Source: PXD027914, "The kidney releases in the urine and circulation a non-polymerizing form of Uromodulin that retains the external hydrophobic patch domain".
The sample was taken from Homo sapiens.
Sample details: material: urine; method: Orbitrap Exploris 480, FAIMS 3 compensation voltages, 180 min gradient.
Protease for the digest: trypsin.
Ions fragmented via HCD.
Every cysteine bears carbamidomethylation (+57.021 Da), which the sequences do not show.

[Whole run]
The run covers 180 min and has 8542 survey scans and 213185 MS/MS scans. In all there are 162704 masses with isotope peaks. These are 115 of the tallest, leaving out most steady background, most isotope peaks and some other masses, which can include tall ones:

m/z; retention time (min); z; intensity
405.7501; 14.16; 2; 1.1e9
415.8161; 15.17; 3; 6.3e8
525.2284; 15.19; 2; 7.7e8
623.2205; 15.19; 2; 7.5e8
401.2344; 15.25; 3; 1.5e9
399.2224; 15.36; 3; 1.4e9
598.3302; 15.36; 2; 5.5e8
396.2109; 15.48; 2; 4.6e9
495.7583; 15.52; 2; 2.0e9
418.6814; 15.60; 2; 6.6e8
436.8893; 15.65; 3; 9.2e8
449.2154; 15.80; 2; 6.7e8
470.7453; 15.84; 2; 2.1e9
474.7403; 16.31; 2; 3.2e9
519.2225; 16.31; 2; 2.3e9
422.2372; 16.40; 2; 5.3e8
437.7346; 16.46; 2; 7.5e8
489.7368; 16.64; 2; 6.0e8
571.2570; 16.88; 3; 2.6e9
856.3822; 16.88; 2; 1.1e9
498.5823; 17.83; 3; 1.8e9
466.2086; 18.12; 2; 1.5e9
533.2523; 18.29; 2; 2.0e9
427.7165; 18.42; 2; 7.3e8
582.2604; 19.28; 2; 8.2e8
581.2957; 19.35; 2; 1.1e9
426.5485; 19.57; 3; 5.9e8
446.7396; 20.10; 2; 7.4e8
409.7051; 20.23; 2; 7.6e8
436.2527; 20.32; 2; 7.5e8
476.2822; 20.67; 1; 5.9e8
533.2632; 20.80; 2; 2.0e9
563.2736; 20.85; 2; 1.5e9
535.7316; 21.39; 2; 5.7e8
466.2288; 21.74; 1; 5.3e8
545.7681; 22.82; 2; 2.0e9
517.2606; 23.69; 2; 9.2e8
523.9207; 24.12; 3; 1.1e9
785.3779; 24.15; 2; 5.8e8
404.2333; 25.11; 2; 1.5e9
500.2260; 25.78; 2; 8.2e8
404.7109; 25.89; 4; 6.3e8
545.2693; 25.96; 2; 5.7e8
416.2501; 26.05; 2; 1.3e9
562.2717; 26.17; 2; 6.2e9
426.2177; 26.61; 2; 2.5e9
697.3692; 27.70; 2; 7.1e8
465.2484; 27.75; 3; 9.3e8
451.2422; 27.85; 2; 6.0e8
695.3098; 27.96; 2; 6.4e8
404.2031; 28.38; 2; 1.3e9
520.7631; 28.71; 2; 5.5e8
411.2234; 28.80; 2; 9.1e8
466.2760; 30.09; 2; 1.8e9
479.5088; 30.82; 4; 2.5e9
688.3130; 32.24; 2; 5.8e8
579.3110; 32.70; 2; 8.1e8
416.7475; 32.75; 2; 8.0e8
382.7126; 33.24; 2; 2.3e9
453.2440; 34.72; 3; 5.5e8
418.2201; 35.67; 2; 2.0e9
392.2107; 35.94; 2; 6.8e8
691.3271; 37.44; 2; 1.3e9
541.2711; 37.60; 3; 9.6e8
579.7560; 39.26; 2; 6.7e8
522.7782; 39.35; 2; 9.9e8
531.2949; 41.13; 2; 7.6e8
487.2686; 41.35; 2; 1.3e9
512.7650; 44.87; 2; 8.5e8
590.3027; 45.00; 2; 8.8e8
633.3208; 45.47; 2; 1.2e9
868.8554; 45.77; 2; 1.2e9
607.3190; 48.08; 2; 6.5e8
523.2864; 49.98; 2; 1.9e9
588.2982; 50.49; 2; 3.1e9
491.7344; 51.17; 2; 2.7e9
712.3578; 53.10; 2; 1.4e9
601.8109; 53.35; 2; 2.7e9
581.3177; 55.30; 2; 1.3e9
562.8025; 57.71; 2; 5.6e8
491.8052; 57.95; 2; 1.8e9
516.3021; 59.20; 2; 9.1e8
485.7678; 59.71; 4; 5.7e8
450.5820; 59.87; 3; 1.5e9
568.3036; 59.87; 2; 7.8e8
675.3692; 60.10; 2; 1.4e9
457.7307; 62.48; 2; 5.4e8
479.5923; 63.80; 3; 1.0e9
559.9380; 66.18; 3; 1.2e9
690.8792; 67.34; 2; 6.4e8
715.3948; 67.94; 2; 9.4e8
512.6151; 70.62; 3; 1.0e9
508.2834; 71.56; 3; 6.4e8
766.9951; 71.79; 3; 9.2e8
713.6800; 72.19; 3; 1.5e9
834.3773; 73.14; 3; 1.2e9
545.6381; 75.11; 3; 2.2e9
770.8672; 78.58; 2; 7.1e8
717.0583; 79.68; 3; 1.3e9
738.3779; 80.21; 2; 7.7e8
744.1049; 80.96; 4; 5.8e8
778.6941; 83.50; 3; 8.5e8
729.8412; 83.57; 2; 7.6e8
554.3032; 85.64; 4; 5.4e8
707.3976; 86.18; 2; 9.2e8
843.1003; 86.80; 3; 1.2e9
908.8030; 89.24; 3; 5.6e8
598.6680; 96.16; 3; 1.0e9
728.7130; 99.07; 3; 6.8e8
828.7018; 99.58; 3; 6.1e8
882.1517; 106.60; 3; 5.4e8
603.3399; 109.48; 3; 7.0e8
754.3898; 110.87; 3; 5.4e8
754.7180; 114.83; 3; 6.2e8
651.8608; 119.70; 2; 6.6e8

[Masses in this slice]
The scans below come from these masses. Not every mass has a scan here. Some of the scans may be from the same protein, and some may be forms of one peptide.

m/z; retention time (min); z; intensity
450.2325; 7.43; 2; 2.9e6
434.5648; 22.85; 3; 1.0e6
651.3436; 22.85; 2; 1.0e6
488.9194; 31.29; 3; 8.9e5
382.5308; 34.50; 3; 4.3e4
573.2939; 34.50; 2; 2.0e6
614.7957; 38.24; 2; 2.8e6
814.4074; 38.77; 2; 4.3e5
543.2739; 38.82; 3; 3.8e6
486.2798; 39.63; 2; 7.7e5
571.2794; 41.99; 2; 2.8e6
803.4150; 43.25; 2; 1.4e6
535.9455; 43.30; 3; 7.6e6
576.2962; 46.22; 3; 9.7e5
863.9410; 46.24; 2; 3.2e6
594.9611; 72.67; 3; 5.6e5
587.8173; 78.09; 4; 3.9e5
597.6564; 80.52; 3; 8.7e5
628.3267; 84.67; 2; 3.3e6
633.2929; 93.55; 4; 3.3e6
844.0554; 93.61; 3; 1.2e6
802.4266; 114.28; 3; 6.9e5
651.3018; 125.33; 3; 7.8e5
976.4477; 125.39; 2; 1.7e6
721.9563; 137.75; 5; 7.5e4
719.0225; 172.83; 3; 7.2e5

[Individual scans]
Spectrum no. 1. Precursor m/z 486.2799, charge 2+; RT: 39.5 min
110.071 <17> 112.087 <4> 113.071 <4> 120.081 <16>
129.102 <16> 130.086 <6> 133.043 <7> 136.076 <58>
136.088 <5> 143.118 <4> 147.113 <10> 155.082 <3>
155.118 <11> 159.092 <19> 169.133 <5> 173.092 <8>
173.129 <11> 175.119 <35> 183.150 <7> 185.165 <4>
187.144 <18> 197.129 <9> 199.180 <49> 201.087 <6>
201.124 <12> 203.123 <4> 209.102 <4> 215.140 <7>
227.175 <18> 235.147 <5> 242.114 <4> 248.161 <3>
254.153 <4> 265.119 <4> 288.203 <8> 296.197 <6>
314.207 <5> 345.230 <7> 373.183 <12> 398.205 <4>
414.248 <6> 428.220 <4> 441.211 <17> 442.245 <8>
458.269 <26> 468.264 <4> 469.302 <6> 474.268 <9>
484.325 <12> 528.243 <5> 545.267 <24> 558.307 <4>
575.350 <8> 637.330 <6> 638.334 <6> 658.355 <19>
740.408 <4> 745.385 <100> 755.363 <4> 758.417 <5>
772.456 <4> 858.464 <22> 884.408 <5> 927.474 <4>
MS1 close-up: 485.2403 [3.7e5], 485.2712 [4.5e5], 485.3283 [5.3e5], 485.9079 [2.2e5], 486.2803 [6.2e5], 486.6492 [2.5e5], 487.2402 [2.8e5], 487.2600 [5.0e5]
Call: no peptide assigned

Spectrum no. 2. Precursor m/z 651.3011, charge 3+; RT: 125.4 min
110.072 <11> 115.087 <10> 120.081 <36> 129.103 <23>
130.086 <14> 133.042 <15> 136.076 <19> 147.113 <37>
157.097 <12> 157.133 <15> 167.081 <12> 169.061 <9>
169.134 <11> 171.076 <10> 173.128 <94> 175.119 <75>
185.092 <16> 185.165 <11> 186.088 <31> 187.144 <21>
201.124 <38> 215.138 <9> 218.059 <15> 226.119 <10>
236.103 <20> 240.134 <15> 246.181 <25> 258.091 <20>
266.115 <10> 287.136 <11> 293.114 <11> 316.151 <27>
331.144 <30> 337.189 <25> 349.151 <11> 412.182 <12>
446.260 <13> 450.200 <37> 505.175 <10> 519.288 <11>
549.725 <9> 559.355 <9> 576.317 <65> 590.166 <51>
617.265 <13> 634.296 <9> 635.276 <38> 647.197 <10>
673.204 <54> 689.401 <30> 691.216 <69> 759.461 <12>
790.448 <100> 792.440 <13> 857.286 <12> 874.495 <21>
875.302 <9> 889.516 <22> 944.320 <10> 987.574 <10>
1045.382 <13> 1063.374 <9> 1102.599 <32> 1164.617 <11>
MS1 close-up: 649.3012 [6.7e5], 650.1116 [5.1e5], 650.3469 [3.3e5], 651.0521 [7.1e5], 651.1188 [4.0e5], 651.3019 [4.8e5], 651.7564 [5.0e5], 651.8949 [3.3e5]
Call: PCCGDTPSSTVTLGCLVK
Certainty: 99%
Fragment matches:
- y1-H2O+, 129.103
- y1-NH3+, 130.086
- C(cam) immonium, 133.042
- y1+, 147.113
- y2+, 246.181
- b2+, 258.091
- internal LGC, 331.144
- y5+, 576.317
- b5+, 590.166
- b6-H2O+, 673.204
- y6+, 689.401
- b6+, 691.216
- y7+, 790.448
- b8-H2O+, 857.286
- b8+, 875.302
- y8+, 889.516
- b9-H2O+, 944.320
- b10+, 1063.374
- y11+, 1164.617

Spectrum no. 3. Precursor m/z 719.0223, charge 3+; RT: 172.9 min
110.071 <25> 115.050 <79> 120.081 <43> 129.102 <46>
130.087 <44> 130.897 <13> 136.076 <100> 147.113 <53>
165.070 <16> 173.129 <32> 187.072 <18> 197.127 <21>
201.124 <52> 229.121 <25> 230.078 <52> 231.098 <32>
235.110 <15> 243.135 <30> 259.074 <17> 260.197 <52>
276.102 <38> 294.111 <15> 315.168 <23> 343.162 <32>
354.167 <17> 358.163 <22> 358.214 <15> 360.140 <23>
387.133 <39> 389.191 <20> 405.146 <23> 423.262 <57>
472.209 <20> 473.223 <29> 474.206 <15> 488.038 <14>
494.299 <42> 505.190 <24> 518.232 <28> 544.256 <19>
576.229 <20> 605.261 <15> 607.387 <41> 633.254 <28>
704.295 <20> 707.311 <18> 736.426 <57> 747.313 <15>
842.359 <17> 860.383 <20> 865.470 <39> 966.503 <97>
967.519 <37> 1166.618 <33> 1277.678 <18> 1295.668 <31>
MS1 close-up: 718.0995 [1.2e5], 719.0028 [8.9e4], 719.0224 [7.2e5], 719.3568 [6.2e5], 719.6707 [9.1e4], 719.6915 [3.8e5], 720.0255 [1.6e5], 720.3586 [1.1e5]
Call: TDLEM(ox)QIESLNEELAYLK
Certainty: 90%
Fragment matches:
- y1-H2O+, 129.102
- y1-NH3+, 130.087
- Y immonium, 136.076
- y1+, 147.113
- y2+, 260.197
- internal SLN, 315.168
- internal DLE, 358.163
- internal EM(ox)Q-H2O, 387.133
- internal EM(ox)Q, 405.146
- y3+, 423.262
- y4+, 494.299
- internal LEM(ox)Q, 518.232
- y5+, 607.387
- y6+, 736.426
- y7+, 865.470

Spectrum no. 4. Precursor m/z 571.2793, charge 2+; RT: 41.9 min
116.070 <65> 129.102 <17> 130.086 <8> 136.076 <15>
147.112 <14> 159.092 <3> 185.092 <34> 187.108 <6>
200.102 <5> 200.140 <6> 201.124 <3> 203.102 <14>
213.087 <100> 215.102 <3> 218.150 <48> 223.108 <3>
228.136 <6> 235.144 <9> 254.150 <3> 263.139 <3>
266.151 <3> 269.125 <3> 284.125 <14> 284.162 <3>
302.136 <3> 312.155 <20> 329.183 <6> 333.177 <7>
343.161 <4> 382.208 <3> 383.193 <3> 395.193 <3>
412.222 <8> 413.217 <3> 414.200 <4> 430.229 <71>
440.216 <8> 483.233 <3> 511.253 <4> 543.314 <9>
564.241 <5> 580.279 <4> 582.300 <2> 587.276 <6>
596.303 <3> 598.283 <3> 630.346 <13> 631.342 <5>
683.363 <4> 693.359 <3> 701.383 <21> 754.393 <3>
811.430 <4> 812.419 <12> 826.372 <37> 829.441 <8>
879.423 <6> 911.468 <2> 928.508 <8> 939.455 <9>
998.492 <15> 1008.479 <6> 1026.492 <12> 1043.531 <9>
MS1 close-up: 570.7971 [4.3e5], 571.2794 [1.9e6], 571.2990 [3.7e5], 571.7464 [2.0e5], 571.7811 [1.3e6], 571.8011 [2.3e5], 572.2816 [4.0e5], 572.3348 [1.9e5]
Call: VYYREDLSP
Certainty: 98%
Fragment matches:
- y1+, 116.070
- Y immonium, 136.076
- y2-H2O+, 185.092
- y2+, 203.102
- a2+, 235.144
- b2+, 263.139
- y7++, 440.216
- internal YYR, 483.233
- internal YRED, 564.241
- b4+, 582.300
- b6+, 826.372
- y7+, 879.423
- a7+, 911.468
- b7+, 939.455
- a8+, 998.492
- b8-H2O+, 1008.479
- b8+, 1026.492

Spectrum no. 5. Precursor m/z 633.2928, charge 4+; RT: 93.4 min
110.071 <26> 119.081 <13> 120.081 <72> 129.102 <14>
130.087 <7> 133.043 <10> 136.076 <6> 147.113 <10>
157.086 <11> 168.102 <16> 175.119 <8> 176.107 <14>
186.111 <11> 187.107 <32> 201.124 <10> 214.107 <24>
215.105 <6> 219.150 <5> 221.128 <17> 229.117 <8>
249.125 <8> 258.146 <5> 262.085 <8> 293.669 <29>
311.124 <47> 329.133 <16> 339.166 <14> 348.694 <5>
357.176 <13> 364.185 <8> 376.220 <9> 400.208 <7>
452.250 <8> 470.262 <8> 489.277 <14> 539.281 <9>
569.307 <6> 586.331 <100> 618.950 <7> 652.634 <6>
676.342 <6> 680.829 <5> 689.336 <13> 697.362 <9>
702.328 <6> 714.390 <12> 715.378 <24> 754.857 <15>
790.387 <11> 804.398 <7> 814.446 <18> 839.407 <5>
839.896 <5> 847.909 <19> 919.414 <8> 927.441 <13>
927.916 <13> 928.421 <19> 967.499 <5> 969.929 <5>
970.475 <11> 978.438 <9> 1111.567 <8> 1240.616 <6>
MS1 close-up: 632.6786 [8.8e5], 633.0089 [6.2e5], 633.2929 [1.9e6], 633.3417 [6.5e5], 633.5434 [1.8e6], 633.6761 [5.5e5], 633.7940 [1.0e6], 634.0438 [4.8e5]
Call: RGDVFTCSVMHEALHNHYTQK
Certainty: 90%
Fragment matches:
- H immonium, 110.071
- F immonium, 120.081
- y1-H2O+, 129.102
- y1-NH3+, 130.087
- C(cam) immonium, 133.043
- Y immonium, 136.076
- y1+, 147.113
- y2-NH3+, 258.146
- y3+, 376.220
- y4+, 539.281
- b16+++, 618.950
- y16+++, 652.634
- b6+, 676.342
- y11-NH3++, 680.829
- y11++, 689.336
- y12++, 754.857
- y6+, 790.387
- y13++, 804.398
- y14-NH3++, 839.407
- y14++, 847.909
- b16-NH3++, 919.414
- y7+, 927.441
- b16++, 927.916
- b16++ M+1, 928.421
- y16-NH3++, 969.929
- y16++, 978.438
- y9+, 1111.567
- y10+, 1240.616

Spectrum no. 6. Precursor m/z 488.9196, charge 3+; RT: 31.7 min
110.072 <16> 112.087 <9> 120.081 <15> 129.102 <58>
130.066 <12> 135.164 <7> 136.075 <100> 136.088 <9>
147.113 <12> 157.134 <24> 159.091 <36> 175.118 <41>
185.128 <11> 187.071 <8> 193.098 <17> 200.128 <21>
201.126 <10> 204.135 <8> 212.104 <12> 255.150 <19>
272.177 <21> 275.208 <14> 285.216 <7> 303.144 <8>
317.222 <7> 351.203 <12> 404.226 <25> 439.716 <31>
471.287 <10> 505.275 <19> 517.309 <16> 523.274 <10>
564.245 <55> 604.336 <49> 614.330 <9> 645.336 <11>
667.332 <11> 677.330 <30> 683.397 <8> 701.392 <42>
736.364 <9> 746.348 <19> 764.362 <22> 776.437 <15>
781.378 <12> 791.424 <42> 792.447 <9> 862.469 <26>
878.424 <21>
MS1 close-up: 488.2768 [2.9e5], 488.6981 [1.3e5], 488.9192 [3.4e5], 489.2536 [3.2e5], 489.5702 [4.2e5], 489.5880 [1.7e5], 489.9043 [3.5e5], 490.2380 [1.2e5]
Call: YREDLSPSITQR
Certainty: 99%
Fragment matches:
- R-NH3 immonium, 112.087
- Y immonium, 136.075
- y1+, 175.118
- b2-NH3+, 303.144
- y6++, 351.203
- y3+, 404.226
- y4+, 517.309
- b4+, 564.245
- y5+, 604.336
- b5+, 677.330
- y6-H2O+, 683.397
- y6+, 701.392
- a6+, 736.364
- b6-H2O+, 746.348
- b6+, 764.362

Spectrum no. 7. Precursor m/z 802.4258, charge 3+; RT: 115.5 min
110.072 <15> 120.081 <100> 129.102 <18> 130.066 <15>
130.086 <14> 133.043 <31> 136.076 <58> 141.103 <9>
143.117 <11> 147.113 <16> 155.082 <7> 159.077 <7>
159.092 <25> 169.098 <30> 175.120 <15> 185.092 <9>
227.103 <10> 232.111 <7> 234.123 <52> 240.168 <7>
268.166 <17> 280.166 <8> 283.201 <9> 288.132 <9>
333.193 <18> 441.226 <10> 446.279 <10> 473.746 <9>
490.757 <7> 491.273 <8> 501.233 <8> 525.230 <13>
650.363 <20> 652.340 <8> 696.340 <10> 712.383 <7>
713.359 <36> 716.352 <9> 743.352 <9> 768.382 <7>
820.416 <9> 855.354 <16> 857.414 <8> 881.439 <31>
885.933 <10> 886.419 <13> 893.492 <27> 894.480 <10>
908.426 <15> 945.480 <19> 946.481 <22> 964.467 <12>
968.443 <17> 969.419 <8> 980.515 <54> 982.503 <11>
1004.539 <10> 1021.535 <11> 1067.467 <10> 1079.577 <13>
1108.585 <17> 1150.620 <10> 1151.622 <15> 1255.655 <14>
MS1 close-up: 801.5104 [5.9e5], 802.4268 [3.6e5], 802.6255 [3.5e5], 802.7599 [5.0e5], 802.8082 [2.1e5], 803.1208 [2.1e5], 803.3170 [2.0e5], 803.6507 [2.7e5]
Call: KENNQVPAVVAFSQGSVGFLWK
Certainty: 99%
Fragment matches:
- F immonium, 120.081
- y1-H2O+, 129.102
- y1-NH3+, 130.086
- internal PA-CO, 141.103
- y1+, 147.113
- W immonium, 159.092
- internal PA, 169.098
- internal VPA, 268.166
- y2+, 333.193
- b8++, 441.226
- y3+, 446.279
- b9++, 490.757
- y5+, 650.363
- b6-NH3+, 696.340
- b6+, 713.359
- b16-NH3++, 820.416
- b8+, 881.439
- y8+, 893.492
- b9+, 980.515
- y9-NH3+, 1004.539
- y9+, 1021.535
- b10+, 1079.577
- y10+, 1108.585
- b11+, 1150.620
- b11+ M+1, 1151.622
- y11+, 1255.655

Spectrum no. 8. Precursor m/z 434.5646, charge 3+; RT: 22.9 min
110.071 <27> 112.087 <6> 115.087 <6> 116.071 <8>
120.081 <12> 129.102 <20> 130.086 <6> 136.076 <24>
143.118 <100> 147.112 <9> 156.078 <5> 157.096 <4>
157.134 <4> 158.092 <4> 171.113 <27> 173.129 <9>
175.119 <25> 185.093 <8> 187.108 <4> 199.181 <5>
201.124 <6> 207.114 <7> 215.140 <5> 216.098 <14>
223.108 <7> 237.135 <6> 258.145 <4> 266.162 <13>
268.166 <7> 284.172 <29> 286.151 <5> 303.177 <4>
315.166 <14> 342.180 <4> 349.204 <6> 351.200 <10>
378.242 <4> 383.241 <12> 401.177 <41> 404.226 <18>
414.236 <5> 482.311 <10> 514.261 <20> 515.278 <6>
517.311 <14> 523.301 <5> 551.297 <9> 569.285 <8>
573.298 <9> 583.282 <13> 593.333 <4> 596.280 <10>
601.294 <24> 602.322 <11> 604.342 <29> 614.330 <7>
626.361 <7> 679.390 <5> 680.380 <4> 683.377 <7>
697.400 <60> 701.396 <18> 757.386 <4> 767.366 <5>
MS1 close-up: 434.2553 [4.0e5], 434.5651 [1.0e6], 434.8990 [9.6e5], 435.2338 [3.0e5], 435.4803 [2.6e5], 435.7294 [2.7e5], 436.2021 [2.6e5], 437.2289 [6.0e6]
Relative to scan 6, the neutral mass is about 163.07 Da lighter. The peaks in common include that scan's y1+, y3+, y4+, y5+, y6+ and y6++. Shifted by that mass: scan 6's b4+ to 401.177 (b3+ here), b5+ to 514.261 (b4+ here), b6+ to 601.294 (b5+ here).
Call: REDLSPSITQR
Certainty: 99%
Fragment matches:
- R-NH3 immonium, 112.087
- y1-NH3+, 158.092
- y1+, 175.119
- b2+, 286.151
- y2+, 303.177
- y6++, 351.200
- b3+, 401.177
- y3+, 404.226
- b4+, 514.261
- y4+, 517.311
- y10++, 573.298
- b5-H2O+, 583.282
- b5+, 601.294
- y5+, 604.342
- y6-H2O+, 683.377
- y6+, 701.396
- b7-H2O+, 767.366

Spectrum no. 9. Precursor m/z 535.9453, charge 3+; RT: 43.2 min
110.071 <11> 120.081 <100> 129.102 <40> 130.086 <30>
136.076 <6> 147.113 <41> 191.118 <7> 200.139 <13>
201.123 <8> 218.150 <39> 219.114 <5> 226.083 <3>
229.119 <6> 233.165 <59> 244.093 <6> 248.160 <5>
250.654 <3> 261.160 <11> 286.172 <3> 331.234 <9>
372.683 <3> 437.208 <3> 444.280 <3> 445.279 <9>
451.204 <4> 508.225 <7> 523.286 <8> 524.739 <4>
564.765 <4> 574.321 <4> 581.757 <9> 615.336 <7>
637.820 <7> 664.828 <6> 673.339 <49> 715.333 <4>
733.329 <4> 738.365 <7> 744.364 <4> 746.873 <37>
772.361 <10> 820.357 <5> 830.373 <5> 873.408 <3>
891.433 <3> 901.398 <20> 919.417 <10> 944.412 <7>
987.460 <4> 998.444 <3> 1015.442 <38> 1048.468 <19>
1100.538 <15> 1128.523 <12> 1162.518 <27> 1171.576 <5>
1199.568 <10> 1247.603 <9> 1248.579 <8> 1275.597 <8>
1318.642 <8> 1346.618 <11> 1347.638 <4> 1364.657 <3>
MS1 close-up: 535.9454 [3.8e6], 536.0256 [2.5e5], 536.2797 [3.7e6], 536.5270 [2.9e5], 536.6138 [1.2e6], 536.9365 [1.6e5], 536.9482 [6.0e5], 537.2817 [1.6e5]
Call: IFANDRESVENLAK
Certainty: 99%
Fragment matches:
- F immonium, 120.081
- y1-H2O+, 129.102
- y1-NH3+, 130.086
- y1+, 147.113
- internal FA-CO, 191.118
- y2-H2O+, 200.139
- y2-NH3+, 201.123
- y2+, 218.150
- internal FA, 219.114
- internal EN-H2O, 226.083
- internal VE, 229.119
- a2+, 233.165
- internal EN, 244.093
- b2+, 261.160
- y3+, 331.234
- y4+, 445.279
- y9++, 523.286
- y5+, 574.321
- y11++, 637.820
- y12-NH3++, 664.828
- y12++, 673.339
- y13-NH3++, 738.365
- y13++, 746.873
- a11+, 1247.603
- b11+, 1275.597

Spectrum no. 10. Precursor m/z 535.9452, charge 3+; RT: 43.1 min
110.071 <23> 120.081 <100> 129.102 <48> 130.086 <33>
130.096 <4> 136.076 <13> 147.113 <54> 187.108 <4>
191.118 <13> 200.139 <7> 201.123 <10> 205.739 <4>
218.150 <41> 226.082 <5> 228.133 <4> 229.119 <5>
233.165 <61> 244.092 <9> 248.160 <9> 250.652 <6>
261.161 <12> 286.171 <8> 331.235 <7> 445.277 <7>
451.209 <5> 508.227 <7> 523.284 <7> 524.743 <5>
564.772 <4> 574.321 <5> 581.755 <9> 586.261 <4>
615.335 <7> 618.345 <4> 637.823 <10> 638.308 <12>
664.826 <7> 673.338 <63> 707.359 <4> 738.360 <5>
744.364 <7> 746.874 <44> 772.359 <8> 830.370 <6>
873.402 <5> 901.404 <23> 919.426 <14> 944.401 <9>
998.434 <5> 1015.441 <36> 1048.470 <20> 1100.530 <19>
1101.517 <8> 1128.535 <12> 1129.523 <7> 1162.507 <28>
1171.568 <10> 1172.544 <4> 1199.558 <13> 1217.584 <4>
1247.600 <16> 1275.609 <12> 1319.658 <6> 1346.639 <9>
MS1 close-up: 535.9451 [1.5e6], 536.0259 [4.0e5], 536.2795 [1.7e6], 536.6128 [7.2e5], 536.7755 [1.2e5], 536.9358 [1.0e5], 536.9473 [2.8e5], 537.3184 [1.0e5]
Same precursor as scan 9 and at about the same time. The peaks in common include that scan's y2+, y3+, y4+, y5+, y9++, y11++, y12++ and y13++.
Call: IFANDRESVENLAK
Certainty: 99%
Fragment matches:
- F immonium, 120.081
- y1-H2O+, 129.102
- y1-NH3+, 130.086
- y1+, 147.113
- internal SV, 187.108
- y2-H2O+, 200.139
- y2-NH3+, 201.123
- y2+, 218.150
- internal EN-H2O, 226.082
- internal NL, 228.133
- internal VE, 229.119
- a2+, 233.165
- internal EN, 244.092
- b2+, 261.161
- y3+, 331.235
- y4+, 445.277
- y9++, 523.284
- y5+, 574.321
- y11++, 637.823
- b11++, 638.308
- y12-NH3++, 664.826
- y12++, 673.338
- y13-NH3++, 738.360
- y13++, 746.874
- a11+, 1247.600
- b11+, 1275.609

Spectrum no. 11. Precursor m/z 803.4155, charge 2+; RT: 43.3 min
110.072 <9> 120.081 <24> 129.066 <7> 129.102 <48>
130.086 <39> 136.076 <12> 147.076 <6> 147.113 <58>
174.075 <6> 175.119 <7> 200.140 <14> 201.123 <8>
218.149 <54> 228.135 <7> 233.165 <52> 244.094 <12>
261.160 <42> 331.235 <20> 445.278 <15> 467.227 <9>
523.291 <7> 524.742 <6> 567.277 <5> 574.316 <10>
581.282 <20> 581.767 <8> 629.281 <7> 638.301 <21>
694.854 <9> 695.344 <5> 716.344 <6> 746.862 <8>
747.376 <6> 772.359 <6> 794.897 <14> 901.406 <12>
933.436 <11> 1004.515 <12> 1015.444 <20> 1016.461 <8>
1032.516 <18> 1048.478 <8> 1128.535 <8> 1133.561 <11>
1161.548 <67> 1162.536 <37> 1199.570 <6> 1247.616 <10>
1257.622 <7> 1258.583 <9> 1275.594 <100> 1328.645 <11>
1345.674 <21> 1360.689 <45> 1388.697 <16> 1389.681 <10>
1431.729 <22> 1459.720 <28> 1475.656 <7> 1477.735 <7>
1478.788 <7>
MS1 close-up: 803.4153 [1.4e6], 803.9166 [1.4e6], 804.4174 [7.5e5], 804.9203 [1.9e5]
Same neutral mass as scan 9, at another charge and at about the same time. The peaks in common include scan 9's b11+, y1+, y2+, y3+, y4+, y5+, y9++ and y13++.
Call: IFANDRESVENLAK
Certainty: 99%
Fragment matches:
- F immonium, 120.081
- y1-H2O+, 129.102
- y1-NH3+, 130.086
- y1+, 147.113
- y2-H2O+, 200.140
- y2-NH3+, 201.123
- y2+, 218.149
- internal NL, 228.135
- a2+, 233.165
- internal EN, 244.094
- b2+, 261.160
- y3+, 331.235
- y4+, 445.278
- b8++, 467.227
- y9++, 523.291
- y5+, 574.316
- b10++, 581.282
- b11++, 638.301
- b12++, 694.854
- y13++, 746.862
- precursor-NH3++, 794.897
- b8+, 933.436
- a9+, 1004.515
- b9+, 1032.516
- a10+, 1133.561
- b10+, 1161.548
- y11-NH3+, 1257.622
- b11-NH3+, 1258.583
- b11+, 1275.594
- y12-NH3+, 1328.645
- y12+, 1345.674
- a12+, 1360.689
- b12+, 1388.697
- a13+, 1431.729
- b13+, 1459.720

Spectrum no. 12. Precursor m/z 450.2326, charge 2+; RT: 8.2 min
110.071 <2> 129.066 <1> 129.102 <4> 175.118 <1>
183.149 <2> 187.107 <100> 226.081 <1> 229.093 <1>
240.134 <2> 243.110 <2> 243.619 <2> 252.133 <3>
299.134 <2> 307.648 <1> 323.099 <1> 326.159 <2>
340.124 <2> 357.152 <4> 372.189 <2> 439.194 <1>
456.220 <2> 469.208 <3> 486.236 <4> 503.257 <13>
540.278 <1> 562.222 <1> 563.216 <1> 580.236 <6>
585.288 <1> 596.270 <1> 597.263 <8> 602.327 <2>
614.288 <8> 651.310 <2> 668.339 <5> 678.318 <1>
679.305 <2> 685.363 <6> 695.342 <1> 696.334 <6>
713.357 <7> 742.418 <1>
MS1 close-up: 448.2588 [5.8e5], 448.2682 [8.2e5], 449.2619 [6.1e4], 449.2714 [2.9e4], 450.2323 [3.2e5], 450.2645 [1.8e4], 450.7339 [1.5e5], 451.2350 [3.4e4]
Call: KENNQVPA
Certainty: 90%
Fragment matches:
- y2+, 187.107
- internal NN, 229.093
- b2-H2O+, 240.134
- internal NQ, 243.110
- b4++, 243.619
- b5-NH3++, 299.134
- b5++, 307.648
- internal NNQ, 357.152
- b3+, 372.189
- internal NNQV, 456.220
- b4-NH3+, 469.208
- b4+, 486.236
- b5-NH3+, 597.263
- b5+, 614.288
- a6+, 685.363
- b6-H2O+, 695.342
- b6-NH3+, 696.334
- b6+, 713.357

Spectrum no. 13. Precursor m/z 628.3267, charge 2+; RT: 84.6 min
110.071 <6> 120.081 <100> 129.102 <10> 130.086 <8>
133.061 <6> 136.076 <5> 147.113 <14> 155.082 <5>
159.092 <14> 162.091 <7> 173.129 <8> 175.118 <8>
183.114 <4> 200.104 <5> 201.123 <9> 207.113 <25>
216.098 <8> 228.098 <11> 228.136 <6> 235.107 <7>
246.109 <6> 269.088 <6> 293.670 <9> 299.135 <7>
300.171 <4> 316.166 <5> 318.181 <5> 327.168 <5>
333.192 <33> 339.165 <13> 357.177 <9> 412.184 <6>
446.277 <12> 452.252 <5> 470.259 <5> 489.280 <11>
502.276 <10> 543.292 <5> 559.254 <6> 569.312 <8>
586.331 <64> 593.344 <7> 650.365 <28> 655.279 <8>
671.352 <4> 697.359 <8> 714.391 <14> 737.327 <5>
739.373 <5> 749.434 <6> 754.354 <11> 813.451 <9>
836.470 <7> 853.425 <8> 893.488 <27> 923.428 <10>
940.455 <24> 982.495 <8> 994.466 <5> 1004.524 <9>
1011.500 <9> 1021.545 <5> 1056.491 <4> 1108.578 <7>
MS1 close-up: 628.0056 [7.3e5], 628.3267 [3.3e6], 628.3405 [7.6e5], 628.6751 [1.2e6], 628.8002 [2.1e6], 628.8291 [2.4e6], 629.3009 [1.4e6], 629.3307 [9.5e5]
Relative to scan 7, the neutral mass is about 1149.62 Da lighter. Recurring here: that scan's y1+, y2+, y3+, y5+, y8+, y9+ and y10+.
Call: FSQGSVGFLWK
Certainty: 99%
Fragment matches:
- F immonium, 120.081
- y1-H2O+, 129.102
- y1-NH3+, 130.086
- y1+, 147.113
- W immonium, 159.092
- a2+, 207.113
- internal SQ, 216.098
- b2+, 235.107
- internal LW, 300.171
- y2-NH3+, 316.166
- internal GFL, 318.181
- y2+, 333.192
- y3+, 446.277
- y9-H2O++, 502.276
- y4+, 593.344
- y5+, 650.365
- y6+, 749.434
- y7+, 836.470
- y8+, 893.488
- y9-NH3+, 1004.524
- y9+, 1021.545
- y10+, 1108.578

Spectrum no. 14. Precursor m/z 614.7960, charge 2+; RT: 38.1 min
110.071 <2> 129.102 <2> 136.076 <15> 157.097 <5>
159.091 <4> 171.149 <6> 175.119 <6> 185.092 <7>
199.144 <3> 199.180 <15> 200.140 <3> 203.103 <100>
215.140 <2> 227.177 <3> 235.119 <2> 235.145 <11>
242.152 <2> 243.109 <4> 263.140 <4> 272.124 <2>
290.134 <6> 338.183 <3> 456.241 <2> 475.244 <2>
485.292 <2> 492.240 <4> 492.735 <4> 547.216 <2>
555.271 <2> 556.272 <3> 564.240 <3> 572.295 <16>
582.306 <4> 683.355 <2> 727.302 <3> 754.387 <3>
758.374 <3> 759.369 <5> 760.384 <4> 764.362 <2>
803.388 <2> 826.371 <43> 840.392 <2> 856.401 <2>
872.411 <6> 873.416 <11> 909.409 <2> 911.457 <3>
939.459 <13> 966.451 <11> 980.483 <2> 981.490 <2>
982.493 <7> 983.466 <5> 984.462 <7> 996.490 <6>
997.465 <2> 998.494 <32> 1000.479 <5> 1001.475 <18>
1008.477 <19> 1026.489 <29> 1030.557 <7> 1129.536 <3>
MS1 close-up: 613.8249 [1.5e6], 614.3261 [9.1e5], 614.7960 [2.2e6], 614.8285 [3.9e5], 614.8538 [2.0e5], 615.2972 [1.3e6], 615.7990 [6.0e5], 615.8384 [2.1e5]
Compared with scan 4, the neutral mass is about 87.03 Da heavier. The peaks in common include scan 4's b2+, b4+, b6+, b7+ and b8+. Shifted by that mass: that scan's y1+ to 203.103 (y2+ here), y2+ to 290.134 (y3+ here), y7+ to 966.451 (y8+ here).
Call: VYYREDLSPS
Certainty: 99%
Fragment matches:
- Y immonium, 136.076
- y2-H2O+, 185.092
- y2+, 203.103
- a2+, 235.145
- b2+, 263.140
- y3-H2O+, 272.124
- y3+, 290.134
- internal YRED, 564.240
- b4+, 582.306
- y7+, 803.388
- b6+, 826.371
- a7+, 911.457
- b7+, 939.459
- y8+, 966.451
- a8+, 998.494
- b8-H2O+, 1008.477
- b8+, 1026.489

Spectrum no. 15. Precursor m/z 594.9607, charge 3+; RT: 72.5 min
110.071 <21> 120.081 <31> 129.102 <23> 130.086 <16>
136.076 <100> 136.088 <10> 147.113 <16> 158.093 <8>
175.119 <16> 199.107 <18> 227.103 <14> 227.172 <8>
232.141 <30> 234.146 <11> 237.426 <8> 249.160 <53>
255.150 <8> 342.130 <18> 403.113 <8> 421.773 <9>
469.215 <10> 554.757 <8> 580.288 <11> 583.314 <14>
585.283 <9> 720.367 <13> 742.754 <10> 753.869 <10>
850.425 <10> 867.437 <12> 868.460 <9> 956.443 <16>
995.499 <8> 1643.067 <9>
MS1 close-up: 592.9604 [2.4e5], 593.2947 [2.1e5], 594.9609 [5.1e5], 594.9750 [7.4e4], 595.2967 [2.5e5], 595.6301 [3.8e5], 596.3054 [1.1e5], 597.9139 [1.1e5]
Call: LYPEDGLQFHTTFSK
Certainty: 99%
Fragment matches:
- H immonium, 110.071
- F immonium, 120.081
- y1-H2O+, 129.102
- y1-NH3+, 130.086
- Y immonium, 136.076
- y1+, 147.113
- internal PE-CO, 199.107
- internal PE, 227.103
- y2+, 234.146
- a2+, 249.160
- internal PED, 342.130
- y5+, 583.314
- y6+, 720.367
- y13++, 753.869
- y7-NH3+, 850.425
- y7+, 867.437
- y8+, 995.499

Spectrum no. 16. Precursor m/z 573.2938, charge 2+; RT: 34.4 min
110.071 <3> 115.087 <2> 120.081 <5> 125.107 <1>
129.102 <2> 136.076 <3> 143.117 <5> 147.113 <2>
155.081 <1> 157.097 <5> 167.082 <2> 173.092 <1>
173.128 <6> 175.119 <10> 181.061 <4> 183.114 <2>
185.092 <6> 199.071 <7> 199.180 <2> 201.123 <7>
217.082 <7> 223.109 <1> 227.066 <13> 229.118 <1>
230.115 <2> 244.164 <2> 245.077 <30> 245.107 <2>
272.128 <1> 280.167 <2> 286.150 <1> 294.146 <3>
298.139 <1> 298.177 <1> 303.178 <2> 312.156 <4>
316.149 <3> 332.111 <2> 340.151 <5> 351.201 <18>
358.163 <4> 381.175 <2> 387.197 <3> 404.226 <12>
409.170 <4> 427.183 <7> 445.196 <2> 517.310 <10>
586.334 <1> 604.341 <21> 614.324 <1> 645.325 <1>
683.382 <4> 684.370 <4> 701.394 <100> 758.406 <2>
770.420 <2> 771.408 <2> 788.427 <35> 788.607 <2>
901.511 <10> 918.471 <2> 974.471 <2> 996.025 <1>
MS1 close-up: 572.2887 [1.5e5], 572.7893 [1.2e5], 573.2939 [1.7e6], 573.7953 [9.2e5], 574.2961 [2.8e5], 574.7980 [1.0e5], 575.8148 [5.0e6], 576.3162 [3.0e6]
Compared with scan 8, this peptide measures about 156.10 Da lighter. Shared peaks include that scan's y1+, y2+, y3+, y4+, y5+, y6+ and y6++. Moved by the same mass: scan 8's b3+ to 245.077 (b2+ here), b4+ to 358.163 (b3+ here), b5+ to 445.196 (b4+ here).
Call: EDLSPSITQR
Certainty: 99%
Fragment matches:
- internal SP-CO, 157.097
- internal SP-H2O, 167.082
- internal LS-CO, 173.128
- y1+, 175.119
- internal LS-H2O, 183.114
- internal SP, 185.092
- internal LS, 201.123
- a2+, 217.082
- b2-H2O+, 227.066
- internal DL, 229.118
- internal TQ, 230.115
- b2+, 245.077
- internal LSP-H2O, 280.167
- y2-NH3+, 286.150
- internal DLS-H2O, 298.139
- internal LSP, 298.177
- y2+, 303.178
- internal DLS, 316.149
- b3-H2O+, 340.151
- y6++, 351.201
- b3+, 358.163
- y3-NH3+, 387.197
- y3+, 404.226
- b4-H2O+, 427.183
- b4+, 445.196
- y4+, 517.310
- y5-H2O+, 586.334
- y5+, 604.341
- y6-H2O+, 683.382
- y6-NH3+, 684.370
- y6+, 701.394
- y7-H2O+, 770.420
- y7-NH3+, 771.408
- y7+, 788.427
- y8+, 901.511

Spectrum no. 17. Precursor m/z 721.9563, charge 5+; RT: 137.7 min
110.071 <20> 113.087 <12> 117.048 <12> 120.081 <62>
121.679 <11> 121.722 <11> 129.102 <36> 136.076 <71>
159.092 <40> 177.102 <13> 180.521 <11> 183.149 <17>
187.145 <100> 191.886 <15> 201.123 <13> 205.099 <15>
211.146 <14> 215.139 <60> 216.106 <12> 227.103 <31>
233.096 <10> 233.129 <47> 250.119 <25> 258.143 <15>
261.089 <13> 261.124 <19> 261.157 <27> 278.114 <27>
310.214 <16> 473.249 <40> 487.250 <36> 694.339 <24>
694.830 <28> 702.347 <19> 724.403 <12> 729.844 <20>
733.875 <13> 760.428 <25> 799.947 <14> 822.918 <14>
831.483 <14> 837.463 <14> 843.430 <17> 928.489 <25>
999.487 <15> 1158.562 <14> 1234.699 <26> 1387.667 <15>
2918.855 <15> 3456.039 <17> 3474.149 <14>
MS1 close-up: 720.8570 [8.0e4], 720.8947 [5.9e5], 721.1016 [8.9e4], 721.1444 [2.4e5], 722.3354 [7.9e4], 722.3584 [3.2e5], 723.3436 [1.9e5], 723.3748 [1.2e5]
Call: GFPEISFQPSSAVVVTWESVAPYQGPSRDPDQK
Certainty: 60%
Fragment matches:
- F immonium, 120.081
- y1-H2O+, 129.102
- Y immonium, 136.076
- W immonium, 159.092
- a2+, 177.102
- b2+, 205.099
- y2-NH3+, 258.143
- y4+, 487.250
- y12++, 694.339
- internal PEISFQ, 702.347
- y13++, 729.844
- y15++, 822.918
- y9+, 999.487
- y12+, 1387.667

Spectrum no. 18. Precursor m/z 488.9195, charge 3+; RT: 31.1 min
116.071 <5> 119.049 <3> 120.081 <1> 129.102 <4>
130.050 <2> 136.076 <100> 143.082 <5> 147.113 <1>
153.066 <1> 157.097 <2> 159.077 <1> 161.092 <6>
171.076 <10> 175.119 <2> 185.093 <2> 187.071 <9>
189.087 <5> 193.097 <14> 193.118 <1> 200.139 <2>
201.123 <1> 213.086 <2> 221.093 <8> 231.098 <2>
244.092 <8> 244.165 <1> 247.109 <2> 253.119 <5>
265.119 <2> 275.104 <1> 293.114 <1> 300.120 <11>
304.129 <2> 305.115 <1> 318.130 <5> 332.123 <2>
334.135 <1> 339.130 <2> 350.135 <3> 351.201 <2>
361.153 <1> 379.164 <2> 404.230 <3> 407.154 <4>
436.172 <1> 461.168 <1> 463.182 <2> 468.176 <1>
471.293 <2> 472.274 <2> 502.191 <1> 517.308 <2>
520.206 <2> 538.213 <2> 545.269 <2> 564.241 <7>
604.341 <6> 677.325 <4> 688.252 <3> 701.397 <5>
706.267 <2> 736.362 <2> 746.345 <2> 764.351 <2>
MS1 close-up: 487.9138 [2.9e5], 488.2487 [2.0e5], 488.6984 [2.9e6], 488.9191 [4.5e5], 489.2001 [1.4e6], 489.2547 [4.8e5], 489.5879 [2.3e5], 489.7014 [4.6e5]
Same precursor as scan 6. Shared peaks include scan 6's b5+, b6+, y1+, y3+, y4+, y5+, y6+ and y6++.
Call: YREDLSPSITQR
Certainty: 90%
Fragment matches:
- Y immonium, 136.076
- internal SP-CO, 157.097
- y1+, 175.119
- internal SP, 185.093
- internal LS, 201.123
- y6++, 351.201
- y3+, 404.230
- y4+, 517.308
- b4+, 564.241
- y5+, 604.341
- b5+, 677.325
- y6+, 701.397
- a6+, 736.362
- b6-H2O+, 746.345
- b6+, 764.351

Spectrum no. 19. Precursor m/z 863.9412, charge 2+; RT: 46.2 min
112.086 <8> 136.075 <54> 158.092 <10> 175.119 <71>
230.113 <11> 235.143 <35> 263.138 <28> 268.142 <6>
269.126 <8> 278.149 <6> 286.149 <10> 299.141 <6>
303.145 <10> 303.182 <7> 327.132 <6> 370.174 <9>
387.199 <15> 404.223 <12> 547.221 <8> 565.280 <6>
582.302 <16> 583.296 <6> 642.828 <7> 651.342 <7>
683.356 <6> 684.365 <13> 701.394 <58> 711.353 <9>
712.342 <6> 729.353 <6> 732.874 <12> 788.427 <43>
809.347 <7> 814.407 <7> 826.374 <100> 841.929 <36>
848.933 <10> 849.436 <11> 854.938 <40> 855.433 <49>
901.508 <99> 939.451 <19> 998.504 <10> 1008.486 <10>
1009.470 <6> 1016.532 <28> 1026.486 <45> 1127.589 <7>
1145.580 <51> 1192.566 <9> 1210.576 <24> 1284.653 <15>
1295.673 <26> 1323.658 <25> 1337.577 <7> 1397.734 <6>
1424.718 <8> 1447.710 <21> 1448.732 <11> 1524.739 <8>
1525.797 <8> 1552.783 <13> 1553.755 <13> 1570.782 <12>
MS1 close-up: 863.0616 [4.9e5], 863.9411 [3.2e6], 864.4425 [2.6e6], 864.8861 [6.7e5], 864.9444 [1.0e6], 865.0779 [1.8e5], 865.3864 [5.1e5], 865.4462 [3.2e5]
Compared with scan 6, the neutral mass is about 262.13 Da heavier. Recurring here: scan 6's y1+, y3+ and y6+. Shifted by that mass: that scan's b4+ to 826.374 (b6+ here), b5+ to 939.451 (b7+ here), b6+ to 1026.486 (b8+ here).
Call: VYYREDLSPSITQR
Certainty: 99%
Fragment matches:
- R-NH3 immonium, 112.086
- Y immonium, 136.075
- y1-NH3+, 158.092
- y1+, 175.119
- internal TQ, 230.113
- a2+, 235.143
- b2+, 263.138
- y2-NH3+, 286.149
- internal YY-CO, 299.141
- internal YY, 327.132
- y3-NH3+, 387.199
- y3+, 404.223
- b4-NH3+, 565.280
- b4+, 582.302
- y11-NH3++, 642.828
- y11++, 651.342
- y6-NH3+, 684.365
- y6+, 701.394
- b5+, 711.353
- y12++, 732.874
- y7+, 788.427
- b6-NH3+, 809.347
- y13++, 814.407
- b6+, 826.374
- precursor-H2O++, 854.938
- precursor-NH3++, 855.433
- y8+, 901.508
- b7+, 939.451
- b8-H2O+, 1008.486
- b8-NH3+, 1009.470
- y9+, 1016.532
- b8+, 1026.486
- y10+, 1145.580
- b10-H2O+, 1192.566
- b10+, 1210.576
- y11-NH3+, 1284.653
- b11+, 1323.658
- b12+, 1424.718
- y12-NH3+, 1447.710

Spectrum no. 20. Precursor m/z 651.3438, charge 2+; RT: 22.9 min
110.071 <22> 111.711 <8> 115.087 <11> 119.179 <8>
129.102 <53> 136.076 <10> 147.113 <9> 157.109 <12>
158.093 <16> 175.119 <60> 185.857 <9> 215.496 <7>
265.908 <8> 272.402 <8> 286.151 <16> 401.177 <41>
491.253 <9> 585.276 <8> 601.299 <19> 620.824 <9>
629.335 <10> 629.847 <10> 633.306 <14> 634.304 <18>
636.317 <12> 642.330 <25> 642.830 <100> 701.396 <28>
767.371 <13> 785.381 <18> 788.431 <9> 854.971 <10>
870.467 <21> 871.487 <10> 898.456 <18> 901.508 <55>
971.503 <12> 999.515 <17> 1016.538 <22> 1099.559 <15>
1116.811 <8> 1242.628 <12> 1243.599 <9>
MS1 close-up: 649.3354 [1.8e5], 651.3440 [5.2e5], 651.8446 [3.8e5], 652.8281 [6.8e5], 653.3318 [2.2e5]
The same neutral mass as scan 8, in a different charge state and at about the same time. Shared peaks include scan 8's b2+, b3+, b5+, y1+ and y6+.
Call: REDLSPSITQR
Certainty: 99%
Fragment matches:
- y1-H2O+, 157.109
- y1-NH3+, 158.093
- y1+, 175.119
- b2+, 286.151
- b3+, 401.177
- b9-H2O++, 491.253
- b5+, 601.299
- precursor-H2O++, 642.330
- precursor-NH3++, 642.830
- y6+, 701.396
- b7-H2O+, 767.371
- b7+, 785.381
- y7+, 788.431
- a8+, 870.467
- b8+, 898.456
- y8+, 901.508
- b9+, 999.515
- y9+, 1016.538

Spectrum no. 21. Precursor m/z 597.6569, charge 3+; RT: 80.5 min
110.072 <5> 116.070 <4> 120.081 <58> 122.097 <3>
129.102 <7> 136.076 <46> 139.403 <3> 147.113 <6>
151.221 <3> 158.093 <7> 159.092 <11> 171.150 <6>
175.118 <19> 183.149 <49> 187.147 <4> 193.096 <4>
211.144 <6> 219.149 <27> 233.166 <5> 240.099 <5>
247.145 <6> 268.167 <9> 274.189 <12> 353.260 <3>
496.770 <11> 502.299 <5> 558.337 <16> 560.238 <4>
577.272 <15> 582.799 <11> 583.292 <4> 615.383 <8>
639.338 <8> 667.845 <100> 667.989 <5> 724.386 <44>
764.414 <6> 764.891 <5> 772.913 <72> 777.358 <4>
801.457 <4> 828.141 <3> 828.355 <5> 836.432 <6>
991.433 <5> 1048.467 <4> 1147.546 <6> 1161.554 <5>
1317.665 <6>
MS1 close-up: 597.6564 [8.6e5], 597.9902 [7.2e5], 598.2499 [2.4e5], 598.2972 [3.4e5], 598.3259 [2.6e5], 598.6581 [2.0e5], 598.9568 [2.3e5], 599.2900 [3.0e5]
Call: VFPIGIGDRYDAAQLR
Certainty: 99%
Fragment matches:
- F immonium, 120.081
- Y immonium, 136.076
- y1-NH3+, 158.093
- y1+, 175.118
- internal PI-CO, 183.149
- internal PI, 211.144
- a2+, 219.149
- b2+, 247.145
- internal PIG, 268.167
- y8++, 496.770
- y5+, 558.337
- y10++, 582.799
- y11++, 639.338
- y12++, 667.845
- y13++, 724.386
- y14-NH3++, 764.414
- y14++, 772.913
- y7+, 836.432
- y10-NH3+, 1147.546
- y12-NH3+, 1317.665

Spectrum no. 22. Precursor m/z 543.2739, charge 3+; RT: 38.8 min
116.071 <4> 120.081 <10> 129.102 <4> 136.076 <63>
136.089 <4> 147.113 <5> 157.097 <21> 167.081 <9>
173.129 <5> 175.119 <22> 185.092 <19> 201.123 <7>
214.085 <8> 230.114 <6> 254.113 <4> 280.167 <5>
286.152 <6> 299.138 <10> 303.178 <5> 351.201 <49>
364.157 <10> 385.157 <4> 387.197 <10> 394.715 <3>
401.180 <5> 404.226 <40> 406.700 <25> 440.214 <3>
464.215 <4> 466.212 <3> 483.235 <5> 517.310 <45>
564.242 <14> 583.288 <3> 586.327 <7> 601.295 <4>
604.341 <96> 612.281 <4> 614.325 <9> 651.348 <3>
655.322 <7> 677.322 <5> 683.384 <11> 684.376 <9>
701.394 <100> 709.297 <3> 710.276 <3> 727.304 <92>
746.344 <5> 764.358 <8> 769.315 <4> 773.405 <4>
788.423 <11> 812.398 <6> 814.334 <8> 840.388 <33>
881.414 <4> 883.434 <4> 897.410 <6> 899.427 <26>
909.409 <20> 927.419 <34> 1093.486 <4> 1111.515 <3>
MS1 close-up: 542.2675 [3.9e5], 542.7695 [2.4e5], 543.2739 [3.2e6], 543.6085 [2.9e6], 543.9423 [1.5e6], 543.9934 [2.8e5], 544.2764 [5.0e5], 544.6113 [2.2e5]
Relative to scan 19, this peptide measures about 99.07 Da lighter. The peaks in common include that scan's y1+, y3+, y6+, y7+ and y11++. Moved by the same mass: that scan's b4+ to 483.235 (b3+ here), b5+ to 612.281 (b4+ here), b6+ to 727.304 (b5+ here), b7+ to 840.388 (b6+ here), b8+ to 927.419 (b7+ here).
Call: YYREDLSPSITQR
Certainty: 99%
Fragment matches:
- Y immonium, 136.076
- internal SP-CO, 157.097
- internal SP-H2O, 167.081
- internal LS-CO, 173.129
- y1+, 175.119
- internal SP, 185.092
- internal LS, 201.123
- internal TQ, 230.114
- y2-NH3+, 286.152
- a2+, 299.138
- y2+, 303.178
- y6++, 351.201
- b5++, 364.157
- y3-NH3+, 387.197
- y7++, 394.715
- internal RED, 401.180
- y3+, 404.226
- b7++, 464.215
- b3-NH3+, 466.212
- b3+, 483.235
- y4+, 517.310
- internal YRED, 564.242
- y5-H2O+, 586.327
- y5+, 604.341
- b4+, 612.281
- y11++, 651.348
- y6-H2O+, 683.384
- y6+, 701.394
- b5-H2O+, 709.297
- b5-NH3+, 710.276
- b5+, 727.304
- y7+, 788.423
- a6+, 812.398
- b6+, 840.388
- a7+, 899.427
- b7-H2O+, 909.409
- b7+, 927.419
- b9-H2O+, 1093.486
- b9+, 1111.515

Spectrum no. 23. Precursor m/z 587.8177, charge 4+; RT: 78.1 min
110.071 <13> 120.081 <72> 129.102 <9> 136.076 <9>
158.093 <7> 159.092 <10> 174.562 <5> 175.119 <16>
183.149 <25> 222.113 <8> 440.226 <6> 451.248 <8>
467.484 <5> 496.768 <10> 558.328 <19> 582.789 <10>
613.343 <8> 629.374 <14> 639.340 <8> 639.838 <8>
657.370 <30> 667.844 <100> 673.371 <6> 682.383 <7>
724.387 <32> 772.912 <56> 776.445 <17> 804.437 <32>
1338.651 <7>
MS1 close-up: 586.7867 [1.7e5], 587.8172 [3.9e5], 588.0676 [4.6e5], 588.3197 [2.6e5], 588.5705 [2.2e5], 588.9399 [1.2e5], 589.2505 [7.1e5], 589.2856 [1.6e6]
Against scan 21, the neutral mass is about 557.29 Da heavier. The peaks in common include scan 21's y1+, y8++, y10++, y11++, y12++, y13++ and y14++. Moved by the same mass: scan 21's b2+ to 804.437 (b7+ here).
Call: SNRVTVFPIGIGDRYDAAQLR
Certainty: 99%
Fragment matches:
- F immonium, 120.081
- Y immonium, 136.076
- y1-NH3+, 158.093
- y1+, 175.119
- b4-NH3+, 440.226
- b8++, 451.248
- y8++, 496.768
- y10++, 582.789
- a6+, 629.374
- y11++, 639.340
- y11++ M+1, 639.838
- b6+, 657.370
- y12++, 667.844
- y6+, 673.371
- y13++, 724.387
- y14++, 772.912
- a7+, 776.445
- b7+, 804.437

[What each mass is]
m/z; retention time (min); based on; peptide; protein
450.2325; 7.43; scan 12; KENNQVPA; NID1
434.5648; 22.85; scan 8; REDLSPSITQR; NID1
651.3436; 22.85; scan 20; REDLSPSITQR; NID1
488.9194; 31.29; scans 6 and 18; YREDLSPSITQR; NID1
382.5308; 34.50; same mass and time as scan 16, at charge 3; EDLSPSITQR; NID1
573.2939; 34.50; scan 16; EDLSPSITQR; NID1
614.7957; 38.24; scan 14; VYYREDLSPS; NID1
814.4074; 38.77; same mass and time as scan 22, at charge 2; YYREDLSPSITQR; NID1
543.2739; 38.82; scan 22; YYREDLSPSITQR; NID1
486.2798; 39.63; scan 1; not assigned; -
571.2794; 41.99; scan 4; VYYREDLSP; NID1
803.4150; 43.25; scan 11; IFANDRESVENLAK; NID1
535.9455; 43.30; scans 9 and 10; IFANDRESVENLAK; NID1
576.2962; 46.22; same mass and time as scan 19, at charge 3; VYYREDLSPSITQR; NID1
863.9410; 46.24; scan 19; VYYREDLSPSITQR; NID1
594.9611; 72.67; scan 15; LYPEDGLQFHTTFSK; NID1
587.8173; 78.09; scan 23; SNRVTVFPIGIGDRYDAAQLR; VWF
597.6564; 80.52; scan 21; VFPIGIGDRYDAAQLR; VWF
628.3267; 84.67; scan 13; FSQGSVGFLWK; NID1
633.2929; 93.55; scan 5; RGDVFTCSVMHEALHNHYTQK; -
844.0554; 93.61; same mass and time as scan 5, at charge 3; RGDVFTCSVMHEALHNHYTQK; -
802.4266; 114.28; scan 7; KENNQVPAVVAFSQGSVGFLWK; NID1
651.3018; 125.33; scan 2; PCCGDTPSSTVTLGCLVK; -
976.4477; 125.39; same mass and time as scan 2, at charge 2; PCCGDTPSSTVTLGCLVK; -
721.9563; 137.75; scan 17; GFPEISFQPSSAVVVTWESVAPYQGPSRDPDQK (uncertain); NID1, if the peptide is right
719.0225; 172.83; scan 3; TDLEM(ox)QIESLNEELAYLK; -

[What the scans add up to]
- Scans 4, 6, 7, 8, 9, 10, 11, 12, 13, 14, 15, 16, 18, 19, 20 and 22: 12 peptides of Nidogen-1 (NID1, P14543). These scans cover residues 120-133, 195-231 and 238-251 of its 1247 residues. Scan 17 may belong here too.
- Scans 21 and 23: 2 peptides of von Willebrand factor (VWF, P04275). These scans cover residues 1817-1837 of its 2813 residues.